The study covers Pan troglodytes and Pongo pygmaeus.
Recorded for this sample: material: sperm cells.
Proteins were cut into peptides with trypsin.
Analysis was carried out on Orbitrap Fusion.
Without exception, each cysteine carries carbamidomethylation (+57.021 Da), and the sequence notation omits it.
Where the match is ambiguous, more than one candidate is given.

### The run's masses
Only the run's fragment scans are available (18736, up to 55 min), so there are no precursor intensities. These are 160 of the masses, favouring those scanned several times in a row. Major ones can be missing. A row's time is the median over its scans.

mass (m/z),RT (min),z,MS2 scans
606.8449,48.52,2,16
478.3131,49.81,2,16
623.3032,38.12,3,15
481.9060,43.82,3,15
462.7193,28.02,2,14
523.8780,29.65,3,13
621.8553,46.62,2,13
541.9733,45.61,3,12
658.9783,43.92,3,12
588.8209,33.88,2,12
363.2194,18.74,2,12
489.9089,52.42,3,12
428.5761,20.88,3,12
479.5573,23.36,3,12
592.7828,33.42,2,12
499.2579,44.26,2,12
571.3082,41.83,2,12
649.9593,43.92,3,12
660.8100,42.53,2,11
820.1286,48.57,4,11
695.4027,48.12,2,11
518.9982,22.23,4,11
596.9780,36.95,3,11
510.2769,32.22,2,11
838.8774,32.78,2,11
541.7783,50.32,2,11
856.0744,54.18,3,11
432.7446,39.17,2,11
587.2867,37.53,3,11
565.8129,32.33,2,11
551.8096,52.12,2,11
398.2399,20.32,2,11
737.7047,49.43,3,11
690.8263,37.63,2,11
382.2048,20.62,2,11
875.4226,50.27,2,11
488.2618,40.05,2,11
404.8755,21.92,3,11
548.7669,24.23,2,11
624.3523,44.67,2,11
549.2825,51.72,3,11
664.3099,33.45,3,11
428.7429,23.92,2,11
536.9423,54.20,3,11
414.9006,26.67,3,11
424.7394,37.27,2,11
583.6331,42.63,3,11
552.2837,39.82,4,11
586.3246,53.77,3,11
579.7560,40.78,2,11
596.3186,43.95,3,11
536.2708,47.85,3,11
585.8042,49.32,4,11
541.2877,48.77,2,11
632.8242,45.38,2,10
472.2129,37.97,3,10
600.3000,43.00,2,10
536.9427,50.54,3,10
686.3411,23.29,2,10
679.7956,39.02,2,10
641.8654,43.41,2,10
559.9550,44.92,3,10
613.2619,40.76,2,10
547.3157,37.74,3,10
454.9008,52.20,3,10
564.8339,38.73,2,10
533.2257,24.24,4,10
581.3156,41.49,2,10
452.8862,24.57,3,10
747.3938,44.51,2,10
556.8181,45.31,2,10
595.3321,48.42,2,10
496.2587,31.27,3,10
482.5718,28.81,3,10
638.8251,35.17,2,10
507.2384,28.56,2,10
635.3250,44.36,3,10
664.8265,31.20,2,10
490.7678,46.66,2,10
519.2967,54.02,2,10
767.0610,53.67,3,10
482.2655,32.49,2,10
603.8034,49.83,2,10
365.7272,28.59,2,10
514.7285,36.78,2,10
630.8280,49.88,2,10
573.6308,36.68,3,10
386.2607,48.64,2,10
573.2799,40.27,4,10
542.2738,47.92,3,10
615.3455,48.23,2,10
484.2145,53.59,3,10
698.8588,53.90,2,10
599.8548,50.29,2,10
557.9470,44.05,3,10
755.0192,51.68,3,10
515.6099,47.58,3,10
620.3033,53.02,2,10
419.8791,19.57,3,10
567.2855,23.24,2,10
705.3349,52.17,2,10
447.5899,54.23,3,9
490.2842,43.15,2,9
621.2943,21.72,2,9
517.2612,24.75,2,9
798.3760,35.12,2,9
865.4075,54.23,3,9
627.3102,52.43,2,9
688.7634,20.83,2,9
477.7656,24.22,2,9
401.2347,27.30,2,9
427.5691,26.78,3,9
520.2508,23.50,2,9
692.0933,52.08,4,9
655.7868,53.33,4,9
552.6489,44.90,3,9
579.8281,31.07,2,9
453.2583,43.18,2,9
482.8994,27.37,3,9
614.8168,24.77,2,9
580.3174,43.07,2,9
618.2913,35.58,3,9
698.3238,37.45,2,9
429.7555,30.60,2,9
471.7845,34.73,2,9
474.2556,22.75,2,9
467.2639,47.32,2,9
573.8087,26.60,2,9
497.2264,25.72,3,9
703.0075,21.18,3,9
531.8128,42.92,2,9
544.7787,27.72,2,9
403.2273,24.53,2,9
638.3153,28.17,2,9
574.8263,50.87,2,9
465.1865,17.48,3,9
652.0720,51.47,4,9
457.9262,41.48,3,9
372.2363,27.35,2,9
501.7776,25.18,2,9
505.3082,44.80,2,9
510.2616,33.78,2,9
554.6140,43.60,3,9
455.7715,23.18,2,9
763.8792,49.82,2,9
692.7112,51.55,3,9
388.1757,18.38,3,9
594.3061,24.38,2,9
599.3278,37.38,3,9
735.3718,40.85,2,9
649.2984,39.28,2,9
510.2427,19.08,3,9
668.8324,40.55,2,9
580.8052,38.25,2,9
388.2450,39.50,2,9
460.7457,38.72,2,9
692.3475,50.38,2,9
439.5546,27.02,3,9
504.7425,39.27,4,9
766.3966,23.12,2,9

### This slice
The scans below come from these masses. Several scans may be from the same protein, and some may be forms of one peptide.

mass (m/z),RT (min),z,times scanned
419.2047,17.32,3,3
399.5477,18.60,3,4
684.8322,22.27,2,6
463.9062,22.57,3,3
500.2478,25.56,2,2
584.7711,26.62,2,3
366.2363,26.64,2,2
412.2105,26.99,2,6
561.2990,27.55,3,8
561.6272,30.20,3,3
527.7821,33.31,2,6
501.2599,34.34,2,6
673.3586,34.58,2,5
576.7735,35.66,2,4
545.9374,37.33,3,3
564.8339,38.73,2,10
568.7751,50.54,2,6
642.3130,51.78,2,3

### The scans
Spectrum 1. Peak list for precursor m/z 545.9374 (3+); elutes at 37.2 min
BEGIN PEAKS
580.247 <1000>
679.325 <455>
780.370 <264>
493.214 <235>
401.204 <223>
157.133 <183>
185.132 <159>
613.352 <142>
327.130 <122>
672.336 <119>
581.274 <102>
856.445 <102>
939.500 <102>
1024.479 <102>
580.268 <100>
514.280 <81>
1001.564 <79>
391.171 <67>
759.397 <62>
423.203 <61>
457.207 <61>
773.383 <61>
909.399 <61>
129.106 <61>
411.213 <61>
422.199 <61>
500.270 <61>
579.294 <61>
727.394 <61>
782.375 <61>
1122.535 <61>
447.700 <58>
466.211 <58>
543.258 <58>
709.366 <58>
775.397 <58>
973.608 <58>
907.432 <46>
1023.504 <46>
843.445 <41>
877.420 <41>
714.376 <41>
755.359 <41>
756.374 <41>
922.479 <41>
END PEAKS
Fragment annotation: y5 = 580.247, y6 = 679.325, y7 = 780.370, y4 = 493.214, b4 = 401.204, a2 = 157.133, b6 = 613.352, b8 = 856.445, b5 = 514.280, y8 = 909.399, b7 = 727.394, y10 = 1122.535
Peptide: IASELVNETVSACSR
Confidence: confident, 99%
Source protein: AKAP3 isoform 1 (AKAP3, A0A6D2XEQ1, Pan troglodytes)

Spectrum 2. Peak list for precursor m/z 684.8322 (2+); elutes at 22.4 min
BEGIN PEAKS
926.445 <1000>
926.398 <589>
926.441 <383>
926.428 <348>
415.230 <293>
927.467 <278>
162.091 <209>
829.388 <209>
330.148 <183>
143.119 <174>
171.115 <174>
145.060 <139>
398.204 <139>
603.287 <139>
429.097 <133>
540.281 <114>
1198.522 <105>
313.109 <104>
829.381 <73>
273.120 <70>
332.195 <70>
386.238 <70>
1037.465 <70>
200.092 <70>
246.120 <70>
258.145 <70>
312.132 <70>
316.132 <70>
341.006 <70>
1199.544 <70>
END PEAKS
Fragment annotation: y9 = 926.441, y8 = 829.388, a2 = 143.119, b2 = 171.115, y6 = 603.287, b6 = 540.281, int SGQ = 273.120, y4 = 386.238, y10-NH3 = 1037.465, b3 = 258.145
Peptide: GISGQPPEGCAAPK
Confidence: fairly confident, 90%
Source protein: AKAP3 isoform 1 (AKAP3, A0A6D2XEQ1, Pan troglodytes)

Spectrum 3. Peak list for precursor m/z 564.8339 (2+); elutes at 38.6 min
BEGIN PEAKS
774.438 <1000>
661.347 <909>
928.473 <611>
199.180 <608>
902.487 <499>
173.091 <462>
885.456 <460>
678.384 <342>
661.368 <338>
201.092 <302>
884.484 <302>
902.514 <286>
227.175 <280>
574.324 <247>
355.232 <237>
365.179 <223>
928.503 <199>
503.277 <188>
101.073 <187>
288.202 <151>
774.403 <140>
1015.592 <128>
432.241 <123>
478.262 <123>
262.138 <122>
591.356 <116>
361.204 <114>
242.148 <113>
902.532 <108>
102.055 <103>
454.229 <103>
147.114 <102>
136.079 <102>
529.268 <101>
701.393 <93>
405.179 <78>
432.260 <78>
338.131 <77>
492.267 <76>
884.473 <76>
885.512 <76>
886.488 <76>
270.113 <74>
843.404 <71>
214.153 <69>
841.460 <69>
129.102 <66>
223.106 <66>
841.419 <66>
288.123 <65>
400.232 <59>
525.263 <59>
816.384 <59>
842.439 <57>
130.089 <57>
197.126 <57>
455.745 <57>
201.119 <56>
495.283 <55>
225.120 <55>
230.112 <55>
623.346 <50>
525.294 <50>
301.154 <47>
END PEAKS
Fragment annotation: y8 = 774.438, y7 = 661.347, a2 = 199.180, y9 = 902.487, y9-NH3 = 885.456, y9-H2O = 884.484, b2 = 227.175, y6 = 574.324, b3 = 355.232, y5 = 503.277, y10 = 1015.592, y4 = 432.241, y2 = 262.138, y3 = 361.204, int LQ = 242.148, y1 = 147.114, int LQ-CO = 214.153, y1-H2O = 129.102, y1-NH3 = 130.089, int SAA = 230.112
Peptide: LLQLSAAAVDK
Confidence: confident, 99%
Source protein: AKAP3 isoform 1 (AKAP3, A0A6D2XEQ1, Pan troglodytes)

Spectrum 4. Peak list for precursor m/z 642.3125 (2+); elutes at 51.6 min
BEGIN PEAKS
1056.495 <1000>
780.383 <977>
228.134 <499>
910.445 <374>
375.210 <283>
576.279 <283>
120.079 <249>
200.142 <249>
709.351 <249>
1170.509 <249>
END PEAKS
Fragment annotation: y8 = 1056.495, y6 = 780.383, b2 = 228.134, b3 = 375.210, immonium F = 120.079, a2 = 200.142, y5 = 709.351
Peptide: LNFEAINFCR
Confidence: fairly confident, 90%
Source protein: Long-chain-fatty-acid--CoA ligase ACSBG2 (CK820_G0045095, A0A2J8JRK8, Pan troglodytes)

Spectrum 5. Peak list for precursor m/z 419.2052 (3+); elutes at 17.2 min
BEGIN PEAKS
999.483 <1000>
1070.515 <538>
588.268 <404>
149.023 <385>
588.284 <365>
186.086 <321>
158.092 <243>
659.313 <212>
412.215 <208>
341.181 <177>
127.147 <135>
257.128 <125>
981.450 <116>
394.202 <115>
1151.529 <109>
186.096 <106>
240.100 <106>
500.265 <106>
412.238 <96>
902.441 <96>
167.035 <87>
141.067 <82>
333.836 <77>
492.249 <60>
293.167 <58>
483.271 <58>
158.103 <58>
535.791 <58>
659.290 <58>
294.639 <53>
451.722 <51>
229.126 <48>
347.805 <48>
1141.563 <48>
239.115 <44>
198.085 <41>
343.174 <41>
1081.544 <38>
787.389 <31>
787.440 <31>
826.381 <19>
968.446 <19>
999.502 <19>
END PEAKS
Fragment annotation: y10 = 999.483, y11 = 1070.515, y6 = 588.268, b2 = 186.086, a2 = 158.092, y7 = 659.313, int APDK = 412.215, int PDK = 341.181, b3 = 257.128, y8^2+ = 394.202, b3-NH3 = 240.100, y9 = 902.441, y6^2+ = 294.639, y9^2+ = 451.722, a3 = 229.126, y12 = 1141.563, b3-H2O = 239.115
Peptide: NAAPDKAPGSGDR
Confidence: confident, 99%
Source protein: AKAP3 isoform 1 (AKAP3, A0A6D2XEQ1, Pan troglodytes)

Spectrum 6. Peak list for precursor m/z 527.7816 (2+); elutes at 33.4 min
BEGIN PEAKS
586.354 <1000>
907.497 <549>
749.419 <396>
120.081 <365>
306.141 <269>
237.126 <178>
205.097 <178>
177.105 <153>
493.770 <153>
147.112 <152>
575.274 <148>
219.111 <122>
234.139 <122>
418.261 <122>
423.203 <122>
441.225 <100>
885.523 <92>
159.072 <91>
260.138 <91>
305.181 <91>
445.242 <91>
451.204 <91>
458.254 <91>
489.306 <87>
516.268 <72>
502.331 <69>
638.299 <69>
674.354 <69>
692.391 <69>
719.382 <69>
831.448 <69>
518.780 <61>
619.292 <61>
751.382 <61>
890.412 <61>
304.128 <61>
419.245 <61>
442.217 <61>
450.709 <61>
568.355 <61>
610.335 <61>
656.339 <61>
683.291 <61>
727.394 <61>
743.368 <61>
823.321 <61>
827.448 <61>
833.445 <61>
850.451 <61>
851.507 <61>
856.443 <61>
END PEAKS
Fragment annotation: y6 = 586.354, y9 = 907.497, y7 = 749.419, immonium F = 120.081, b3 = 306.141, b2 = 205.097, a2 = 177.105, y1 = 147.112, y4 = 418.261, y3 = 305.181, y9-H2O^2+ = 445.242, b4-H2O = 451.204, y5 = 489.306, precursor-H2O^2+ = 518.780, b6-H2O = 619.292, y6-H2O = 568.355, y8-NH3 = 833.445, y8 = 850.451
Peptide: FGTYPALASK
Confidence: confident, 99%
Source protein: Long-chain-fatty-acid--CoA ligase ACSBG2 (CK820_G0045095, A0A2J8JRK8, Pan troglodytes)

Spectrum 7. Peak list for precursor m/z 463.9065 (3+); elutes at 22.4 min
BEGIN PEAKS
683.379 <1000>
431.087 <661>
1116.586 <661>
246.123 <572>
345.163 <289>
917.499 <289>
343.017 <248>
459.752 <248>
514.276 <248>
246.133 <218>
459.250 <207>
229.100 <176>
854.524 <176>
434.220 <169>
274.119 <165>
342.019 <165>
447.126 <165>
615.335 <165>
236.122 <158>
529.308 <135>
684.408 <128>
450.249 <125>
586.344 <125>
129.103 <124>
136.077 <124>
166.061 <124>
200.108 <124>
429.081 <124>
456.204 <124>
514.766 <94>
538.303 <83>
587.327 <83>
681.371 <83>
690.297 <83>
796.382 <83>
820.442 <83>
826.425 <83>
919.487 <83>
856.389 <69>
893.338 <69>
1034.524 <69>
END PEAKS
Fragment annotation: y7 = 683.379, y11 = 1116.586, a2 = 246.123, b3 = 345.163, y9 = 917.499, y10-H2O^2+ = 514.276, y9^2+ = 459.250, b2 = 274.119, y12^2+ = 615.335, y5 = 529.308, y9-H2O^2+ = 450.249, y10-NH3^2+ = 514.766, b6-NH3 = 690.297, y8 = 820.442
Peptide: CLAQPHPGTGVPR
Confidence: confident, 99%
Source protein: IQ domain-containing protein N (IQCN, A0A6D2WWB7, Pan troglodytes)

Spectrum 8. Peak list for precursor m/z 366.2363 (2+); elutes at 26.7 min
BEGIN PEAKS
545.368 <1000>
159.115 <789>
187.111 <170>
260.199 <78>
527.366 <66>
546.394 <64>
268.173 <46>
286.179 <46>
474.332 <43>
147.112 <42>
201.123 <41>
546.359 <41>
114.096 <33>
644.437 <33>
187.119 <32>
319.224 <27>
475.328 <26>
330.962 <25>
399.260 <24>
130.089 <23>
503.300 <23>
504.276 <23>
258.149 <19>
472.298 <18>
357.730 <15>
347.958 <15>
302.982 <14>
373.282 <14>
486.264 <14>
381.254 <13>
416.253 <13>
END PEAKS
Fragment annotation: y5 = 545.368, a2 = 159.115, b2 = 187.111, y2 = 260.199, y5-H2O = 527.366, int ATI = 286.179, y4 = 474.332, y1 = 147.112, y6 = 644.437, int ATIL = 399.260, y1-NH3 = 130.089, b3 = 258.149, precursor-NH3^2+ = 357.730, y3 = 373.282
Peptide: SVATILK
Confidence: confident, 99%
Source protein: IQ domain-containing protein N (IQCN, A0A6D2WWB7, Pan troglodytes)

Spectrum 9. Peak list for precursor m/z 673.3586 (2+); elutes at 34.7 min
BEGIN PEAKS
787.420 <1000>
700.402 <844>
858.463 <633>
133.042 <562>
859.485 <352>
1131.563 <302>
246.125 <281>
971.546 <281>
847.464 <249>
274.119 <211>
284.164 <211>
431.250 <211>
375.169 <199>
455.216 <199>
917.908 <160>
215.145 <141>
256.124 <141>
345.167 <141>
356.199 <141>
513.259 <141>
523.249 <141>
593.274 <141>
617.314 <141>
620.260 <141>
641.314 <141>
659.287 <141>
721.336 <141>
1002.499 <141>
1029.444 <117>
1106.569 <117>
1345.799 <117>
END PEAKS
Fragment annotation: y8 = 787.420, y7 = 700.402, y9 = 858.463, immonium C(cam) = 133.042, y11 = 1131.563, int LC-CO = 246.125, y10 = 971.546, int LC = 274.119, y4 = 431.250, b3 = 375.169
Peptide: TLCLASPTAANVK
Confidence: fairly confident, 90%
Source protein: IQ domain-containing protein N (IQCN, A0A6D2WWB7, Pan troglodytes)

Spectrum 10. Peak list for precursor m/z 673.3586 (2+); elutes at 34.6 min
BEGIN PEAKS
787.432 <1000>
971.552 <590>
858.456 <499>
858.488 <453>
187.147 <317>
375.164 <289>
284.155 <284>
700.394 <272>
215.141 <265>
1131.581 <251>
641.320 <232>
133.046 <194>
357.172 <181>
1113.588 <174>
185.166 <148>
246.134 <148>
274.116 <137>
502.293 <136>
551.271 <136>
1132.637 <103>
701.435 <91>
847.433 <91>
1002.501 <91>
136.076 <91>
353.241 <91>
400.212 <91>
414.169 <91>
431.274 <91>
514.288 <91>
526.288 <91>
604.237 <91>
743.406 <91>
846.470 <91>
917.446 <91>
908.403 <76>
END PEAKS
Same precursor as scan 9 and at about the same time. Shared peaks include that scan's b3, y7, y8, y9, y10 and y11.
Fragment annotation: y8 = 787.432, y10 = 971.552, y9 = 858.456, a2 = 187.147, b3 = 375.164, y7 = 700.394, b2 = 215.141, y11 = 1131.581, y11-H2O = 1113.588, y5 = 502.293
Peptide: TLCLASPTAANVK
Confidence: confident, 99%
Source protein: IQ domain-containing protein N (IQCN, A0A6D2WWB7, Pan troglodytes)

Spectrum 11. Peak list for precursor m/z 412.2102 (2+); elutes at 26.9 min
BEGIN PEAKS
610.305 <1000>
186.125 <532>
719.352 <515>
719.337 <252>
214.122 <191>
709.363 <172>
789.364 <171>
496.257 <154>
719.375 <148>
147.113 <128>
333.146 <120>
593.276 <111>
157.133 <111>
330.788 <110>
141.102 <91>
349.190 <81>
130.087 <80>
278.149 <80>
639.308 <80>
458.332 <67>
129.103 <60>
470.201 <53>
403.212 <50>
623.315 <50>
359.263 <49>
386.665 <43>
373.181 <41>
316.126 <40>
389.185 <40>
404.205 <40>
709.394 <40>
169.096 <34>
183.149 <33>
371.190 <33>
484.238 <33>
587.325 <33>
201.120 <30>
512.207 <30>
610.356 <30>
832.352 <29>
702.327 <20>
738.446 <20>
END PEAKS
Fragment annotation: y5 = 610.305, a2 = 186.125, b2 = 214.122, y6 = 709.363, y4 = 496.257, y1 = 147.113, y5-NH3 = 593.276, y3 = 349.190, y1-NH3 = 130.087, y2 = 278.149, y1-H2O = 129.103, precursor-H2O^2+ = 403.212
Peptide: NVNFAMK
Confidence: confident, 99%
Source protein: AKAP3 isoform 1 (AKAP3, A0A6D2XEQ1, Pan troglodytes)

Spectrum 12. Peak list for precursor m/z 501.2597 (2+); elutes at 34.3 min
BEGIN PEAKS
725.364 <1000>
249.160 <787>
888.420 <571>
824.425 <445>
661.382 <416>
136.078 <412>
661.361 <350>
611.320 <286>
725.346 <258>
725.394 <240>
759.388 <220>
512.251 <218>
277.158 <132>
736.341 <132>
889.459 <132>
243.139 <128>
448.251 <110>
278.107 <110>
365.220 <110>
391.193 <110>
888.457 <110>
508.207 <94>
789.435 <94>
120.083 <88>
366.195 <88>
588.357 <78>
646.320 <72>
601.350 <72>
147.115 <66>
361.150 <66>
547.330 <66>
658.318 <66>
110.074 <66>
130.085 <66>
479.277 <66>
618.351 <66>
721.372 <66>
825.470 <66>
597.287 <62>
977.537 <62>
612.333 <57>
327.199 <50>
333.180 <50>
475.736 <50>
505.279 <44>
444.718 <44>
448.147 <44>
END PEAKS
Fragment annotation: y6 = 725.364, a2 = 249.160, y7 = 888.420, y7-CH4SO = 824.425, immonium Y = 136.078, y6-CH4SO = 661.361, y5 = 611.320, y4 = 512.251, b2 = 277.158, y3 = 365.220, b3 = 391.193, immonium F = 120.083, y1 = 147.115, y1-NH3 = 130.085, y7^2+ = 444.718
Peptide: LYNVM[Oxidation]FAK
Confidence: confident, 99%
Source protein: AKAP3 isoform 1 (AKAP3, A0A6D2XEQ1, Pan troglodytes)

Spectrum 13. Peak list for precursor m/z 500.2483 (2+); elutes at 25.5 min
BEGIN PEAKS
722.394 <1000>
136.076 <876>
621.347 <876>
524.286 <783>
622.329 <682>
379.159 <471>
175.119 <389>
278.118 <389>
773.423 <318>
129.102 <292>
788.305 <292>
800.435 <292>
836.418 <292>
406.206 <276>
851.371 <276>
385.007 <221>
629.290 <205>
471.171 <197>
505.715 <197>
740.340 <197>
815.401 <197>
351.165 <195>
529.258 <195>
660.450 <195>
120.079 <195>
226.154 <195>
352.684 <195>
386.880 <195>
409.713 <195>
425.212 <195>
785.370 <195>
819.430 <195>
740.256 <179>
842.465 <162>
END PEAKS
Fragment annotation: y6 = 722.394, immonium Y = 136.076, y5 = 621.347, y4 = 524.286, b3 = 379.159, y1 = 175.119, b2 = 278.118, y7 = 836.418, a3 = 351.165, y6-H2O^2+ = 352.684, y7-H2O^2+ = 409.713, y3 = 425.212
Peptide: YNTPVSYR
Confidence: confident, 99%
Source protein: Long-chain-fatty-acid--CoA ligase ACSBG2 (CK820_G0045095, A0A2J8JRK8, Pan troglodytes)

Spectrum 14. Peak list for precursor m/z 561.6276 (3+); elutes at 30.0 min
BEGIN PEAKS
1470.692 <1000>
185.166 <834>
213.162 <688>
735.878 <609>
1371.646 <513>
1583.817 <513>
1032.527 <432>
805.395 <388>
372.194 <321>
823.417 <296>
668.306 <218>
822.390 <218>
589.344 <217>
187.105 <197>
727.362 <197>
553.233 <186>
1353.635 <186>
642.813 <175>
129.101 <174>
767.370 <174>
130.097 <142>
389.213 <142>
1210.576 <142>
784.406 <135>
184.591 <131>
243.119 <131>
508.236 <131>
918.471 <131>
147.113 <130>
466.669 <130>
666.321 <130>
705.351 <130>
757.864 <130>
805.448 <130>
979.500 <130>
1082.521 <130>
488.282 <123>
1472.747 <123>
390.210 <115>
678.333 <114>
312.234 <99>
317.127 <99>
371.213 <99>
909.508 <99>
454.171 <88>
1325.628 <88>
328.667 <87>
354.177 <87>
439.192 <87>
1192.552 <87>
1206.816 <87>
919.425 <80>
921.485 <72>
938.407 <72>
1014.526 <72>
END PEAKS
Fragment annotation: y13 = 1470.692, a2 = 185.166, b2 = 213.162, y12 = 1371.646, y14 = 1583.817, y9 = 1032.527, y7 = 805.395, y3-NH3 = 372.194, y13-NH3^2+ = 727.362, y12-H2O = 1353.635, y11^2+ = 642.813, y1-H2O = 129.101, y3 = 389.213, y8 = 918.471, y1 = 147.113, y4 = 488.282, int VSN[Deamidated]H = 439.192, y9-H2O = 1014.526
Peptide: VIVSN[Deamidated]HNLTDTVQNK
Confidence: fairly confident, 90%
Other candidates: VIVSNHN[Deamidated]LTDTVQNK, doubtful, 5%
The peaks do not settle the modification site.
Source protein: AKAP3 isoform 1 (AKAP3, A0A6D2XEQ1, Pan troglodytes)

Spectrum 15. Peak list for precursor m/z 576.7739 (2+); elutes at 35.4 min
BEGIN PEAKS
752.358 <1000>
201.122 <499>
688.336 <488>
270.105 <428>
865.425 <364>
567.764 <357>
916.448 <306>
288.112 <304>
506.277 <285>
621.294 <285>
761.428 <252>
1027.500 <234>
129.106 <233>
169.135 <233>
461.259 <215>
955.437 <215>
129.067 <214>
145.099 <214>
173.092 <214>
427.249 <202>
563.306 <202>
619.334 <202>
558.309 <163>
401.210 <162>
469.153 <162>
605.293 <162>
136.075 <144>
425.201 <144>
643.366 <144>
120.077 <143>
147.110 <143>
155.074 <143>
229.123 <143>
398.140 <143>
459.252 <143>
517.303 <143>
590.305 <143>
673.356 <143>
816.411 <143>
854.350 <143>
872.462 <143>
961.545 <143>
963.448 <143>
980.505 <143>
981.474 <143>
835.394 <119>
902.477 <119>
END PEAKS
Fragment annotation: y6 = 752.358, b3-H2O = 270.105, y7 = 865.425, precursor-H2O^2+ = 567.764, y4 = 506.277, y5 = 621.294, a2 = 145.099, b2 = 173.092, b4 = 401.210
Peptide: ATDIMDAM[Oxidation]LR
Confidence: confident, 98%
Source protein: AKAP3 isoform 1 (AKAP3, A0A6D2XEQ1, Pan troglodytes)

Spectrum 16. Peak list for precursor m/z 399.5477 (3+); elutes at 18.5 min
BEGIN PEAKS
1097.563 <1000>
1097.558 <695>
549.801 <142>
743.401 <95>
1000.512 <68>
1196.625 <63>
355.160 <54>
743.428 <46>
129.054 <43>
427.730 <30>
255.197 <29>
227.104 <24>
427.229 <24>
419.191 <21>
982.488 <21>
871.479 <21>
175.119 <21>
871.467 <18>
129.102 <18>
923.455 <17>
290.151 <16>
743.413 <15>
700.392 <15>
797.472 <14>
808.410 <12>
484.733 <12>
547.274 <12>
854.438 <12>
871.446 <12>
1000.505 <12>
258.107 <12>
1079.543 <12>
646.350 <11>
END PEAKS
Fragment annotation: y9 = 1097.558, y6 = 743.401, precursor = 1196.625, int PEQ = 355.160, y7-NH3^2+ = 427.730, y7-H2O^2+ = 427.229, y3 = 419.191, y8-H2O = 982.488, y1 = 175.119, y7 = 871.467, y2 = 290.151, y4 = 547.274, y7-NH3 = 854.438, y8 = 1000.505, y9-H2O = 1079.543, y5 = 646.350
Peptide: VPEQPVKEDR
Confidence: confident, 99%
Source protein: AKAP3 isoform 1 (AKAP3, A0A6D2XEQ1, Pan troglodytes)

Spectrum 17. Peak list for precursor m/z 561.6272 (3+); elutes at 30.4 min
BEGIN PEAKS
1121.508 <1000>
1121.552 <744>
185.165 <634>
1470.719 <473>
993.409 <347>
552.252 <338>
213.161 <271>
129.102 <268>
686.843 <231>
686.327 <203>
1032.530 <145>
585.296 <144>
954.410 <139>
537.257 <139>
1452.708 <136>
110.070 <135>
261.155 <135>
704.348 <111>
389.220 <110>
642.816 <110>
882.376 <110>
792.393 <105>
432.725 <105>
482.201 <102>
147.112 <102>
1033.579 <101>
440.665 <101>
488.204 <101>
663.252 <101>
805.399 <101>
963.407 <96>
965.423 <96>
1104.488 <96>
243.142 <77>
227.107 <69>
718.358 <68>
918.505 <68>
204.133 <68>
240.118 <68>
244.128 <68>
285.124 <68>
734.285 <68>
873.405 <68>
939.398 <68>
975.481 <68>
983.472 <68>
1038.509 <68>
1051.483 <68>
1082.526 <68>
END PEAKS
The same precursor as scan 14 and at about the same time. The peaks in common include scan 14's b2, y1, y3, y7, y9, y11^2+ and y13.
Fragment annotation: a2 = 185.165, y13 = 1470.719, b2 = 213.161, y1-H2O = 129.102, y12^2+ = 686.327, y9 = 1032.530, y10^2+ = 585.296, y13-H2O = 1452.708, immonium H = 110.070, y2 = 261.155, y6 = 704.348, y3 = 389.220, y11^2+ = 642.816, y14^2+ = 792.393, y1 = 147.112, y7 = 805.399, y8 = 918.505, y2-NH3 = 244.128
Peptide: VIVSN[Deamidated]HNLTDTVQNK
Confidence: confident, 98%
Source protein: AKAP3 isoform 1 (AKAP3, A0A6D2XEQ1, Pan troglodytes)

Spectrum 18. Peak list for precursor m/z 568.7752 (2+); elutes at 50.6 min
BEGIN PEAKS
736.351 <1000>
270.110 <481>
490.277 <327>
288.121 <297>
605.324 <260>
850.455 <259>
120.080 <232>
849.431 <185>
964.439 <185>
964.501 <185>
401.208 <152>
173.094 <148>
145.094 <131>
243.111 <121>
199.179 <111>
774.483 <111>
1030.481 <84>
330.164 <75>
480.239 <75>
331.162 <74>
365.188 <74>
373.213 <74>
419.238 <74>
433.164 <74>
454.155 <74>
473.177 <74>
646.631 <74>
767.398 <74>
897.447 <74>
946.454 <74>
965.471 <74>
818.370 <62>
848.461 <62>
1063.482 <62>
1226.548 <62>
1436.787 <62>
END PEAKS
Relative to scan 15, this peptide measures about 16.00 Da lighter. Shared peaks include scan 15's b2 and b4. Shifted by that mass: scan 15's y4 to 490.277, y6 to 736.351, y7 to 849.431.
Fragment annotation: y6 = 736.351, b3-H2O = 270.110, y4 = 490.277, b3 = 288.121, y7 = 849.431, b4 = 401.208, b2 = 173.094, y3 = 419.238, y8-H2O = 946.454
Peptide: ATDIMDAMLR
Confidence: confident, 99%
Source protein: AKAP3 isoform 1 (AKAP3, A0A6D2XEQ1, Pan troglodytes)

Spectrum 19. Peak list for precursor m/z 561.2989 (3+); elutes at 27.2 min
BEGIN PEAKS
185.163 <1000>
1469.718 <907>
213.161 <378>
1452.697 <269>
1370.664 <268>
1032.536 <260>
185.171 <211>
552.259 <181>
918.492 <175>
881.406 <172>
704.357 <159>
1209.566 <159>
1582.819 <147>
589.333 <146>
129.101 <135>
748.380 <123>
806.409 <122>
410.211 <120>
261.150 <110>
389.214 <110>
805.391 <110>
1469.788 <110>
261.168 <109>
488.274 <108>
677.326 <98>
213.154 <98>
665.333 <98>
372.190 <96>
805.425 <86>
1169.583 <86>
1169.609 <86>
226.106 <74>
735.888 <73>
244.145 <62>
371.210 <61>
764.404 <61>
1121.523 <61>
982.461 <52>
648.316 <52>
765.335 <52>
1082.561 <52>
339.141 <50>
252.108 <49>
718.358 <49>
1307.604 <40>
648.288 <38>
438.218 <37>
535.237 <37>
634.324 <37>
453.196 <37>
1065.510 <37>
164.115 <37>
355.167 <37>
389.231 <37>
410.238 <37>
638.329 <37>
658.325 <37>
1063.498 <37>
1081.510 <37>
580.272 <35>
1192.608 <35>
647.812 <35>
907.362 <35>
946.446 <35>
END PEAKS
Relative to scan 17, this peptide measures about 0.98 Da lighter. Shared peaks include scan 17's b2, y3, y6, y7, y8 and y9. Moved by the same mass: that scan's y13 to 1469.718.
Fragment annotation: a2 = 185.163, y13 = 1469.718, b2 = 213.161, y13-NH3 = 1452.697, y12 = 1370.664, y9 = 1032.536, y8 = 918.492, y6 = 704.357, y14 = 1582.819, y5 = 589.333, y1-H2O = 129.101, y3 = 389.214, y7 = 805.391, y4 = 488.274, y12-NH3^2+ = 677.326, y3-NH3 = 372.190, y10 = 1169.583, b7 = 764.404, int SNH = 339.141, int NH = 252.108, b12-H2O^2+ = 638.329
Peptide: VIVSNHNLTDTVQNK
Confidence: confident, 99%
Source protein: AKAP3 isoform 1 (AKAP3, A0A6D2XEQ1, Pan troglodytes)

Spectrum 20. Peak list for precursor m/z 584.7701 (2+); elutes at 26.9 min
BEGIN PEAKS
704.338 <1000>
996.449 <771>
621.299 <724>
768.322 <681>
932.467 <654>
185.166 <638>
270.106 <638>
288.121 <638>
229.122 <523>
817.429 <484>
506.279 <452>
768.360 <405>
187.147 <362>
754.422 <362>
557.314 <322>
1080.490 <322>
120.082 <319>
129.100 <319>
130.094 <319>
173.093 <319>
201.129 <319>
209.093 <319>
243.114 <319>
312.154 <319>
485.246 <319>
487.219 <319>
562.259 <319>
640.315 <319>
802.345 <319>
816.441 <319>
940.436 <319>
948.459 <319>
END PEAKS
Compared with scan 15, the neutral mass is about 15.99 Da heavier. The peaks in common include scan 15's b2, y4 and y5.
Fragment annotation: y8 = 996.449, y5 = 621.299, b3-H2O = 270.106, b3 = 288.121, y7-CH4SO = 817.429, y4 = 506.279, b2 = 173.093
Peptide: ATDIM[Oxidation]DAM[Oxidation]LR
Confidence: fairly confident, 90%
Source protein: AKAP3 isoform 1 (AKAP3, A0A6D2XEQ1, Pan troglodytes)

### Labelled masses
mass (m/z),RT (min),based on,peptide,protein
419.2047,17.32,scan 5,NAAPDKAPGSGDR,AKAP3
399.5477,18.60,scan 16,VPEQPVKEDR,AKAP3
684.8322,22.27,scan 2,GISGQPPEGCAAPK,AKAP3
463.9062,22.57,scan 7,CLAQPHPGTGVPR,IQCN
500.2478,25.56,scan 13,YNTPVSYR,Long-chain-fatty-acid--CoA ligase ACSBG2 (A0A2J8JRK8)
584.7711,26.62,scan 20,ATDIM[Oxidation]DAM[Oxidation]LR,AKAP3
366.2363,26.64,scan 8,SVATILK,IQCN
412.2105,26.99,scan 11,NVNFAMK,AKAP3
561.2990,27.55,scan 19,VIVSNHNLTDTVQNK,AKAP3
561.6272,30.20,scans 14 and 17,VIVSN[Deamidated]HNLTDTVQNK,AKAP3
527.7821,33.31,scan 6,FGTYPALASK,Long-chain-fatty-acid--CoA ligase ACSBG2 (A0A2J8JRK8)
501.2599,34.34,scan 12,LYNVM[Oxidation]FAK,AKAP3
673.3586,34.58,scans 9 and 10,TLCLASPTAANVK,IQCN
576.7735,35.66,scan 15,ATDIMDAM[Oxidation]LR,AKAP3
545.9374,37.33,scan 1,IASELVNETVSACSR,AKAP3
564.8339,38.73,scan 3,LLQLSAAAVDK,AKAP3
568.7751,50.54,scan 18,ATDIMDAMLR,AKAP3
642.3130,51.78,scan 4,LNFEAINFCR,Long-chain-fatty-acid--CoA ligase ACSBG2 (A0A2J8JRK8)

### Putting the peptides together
- Scans 1, 2, 3, 5, 11, 12, 14, 15, 16, 17, 18, 19 and 20: 9 peptides of AKAP3 isoform 1 (AKAP3, A0A6D2XEQ1, Pan troglodytes). These scans cover residues 174-201, 370-379, 381-388, 419-425, 617-626, 748-776 and 808-818 of its 858 residues.
- Scans 4, 6 and 13: 3 peptides of Long-chain-fatty-acid--CoA ligase ACSBG2 (CK820_G0045095, A0A2J8JRK8, Pan troglodytes). These scans cover residues 64-73, 365-372 and 574-583 of its 666 residues.
- Scans 7, 8, 9 and 10: 3 peptides of IQ domain-containing protein N (IQCN, A0A6D2WWB7, Pan troglodytes). These scans cover residues 510-529 and 582-594 of its 1367 residues.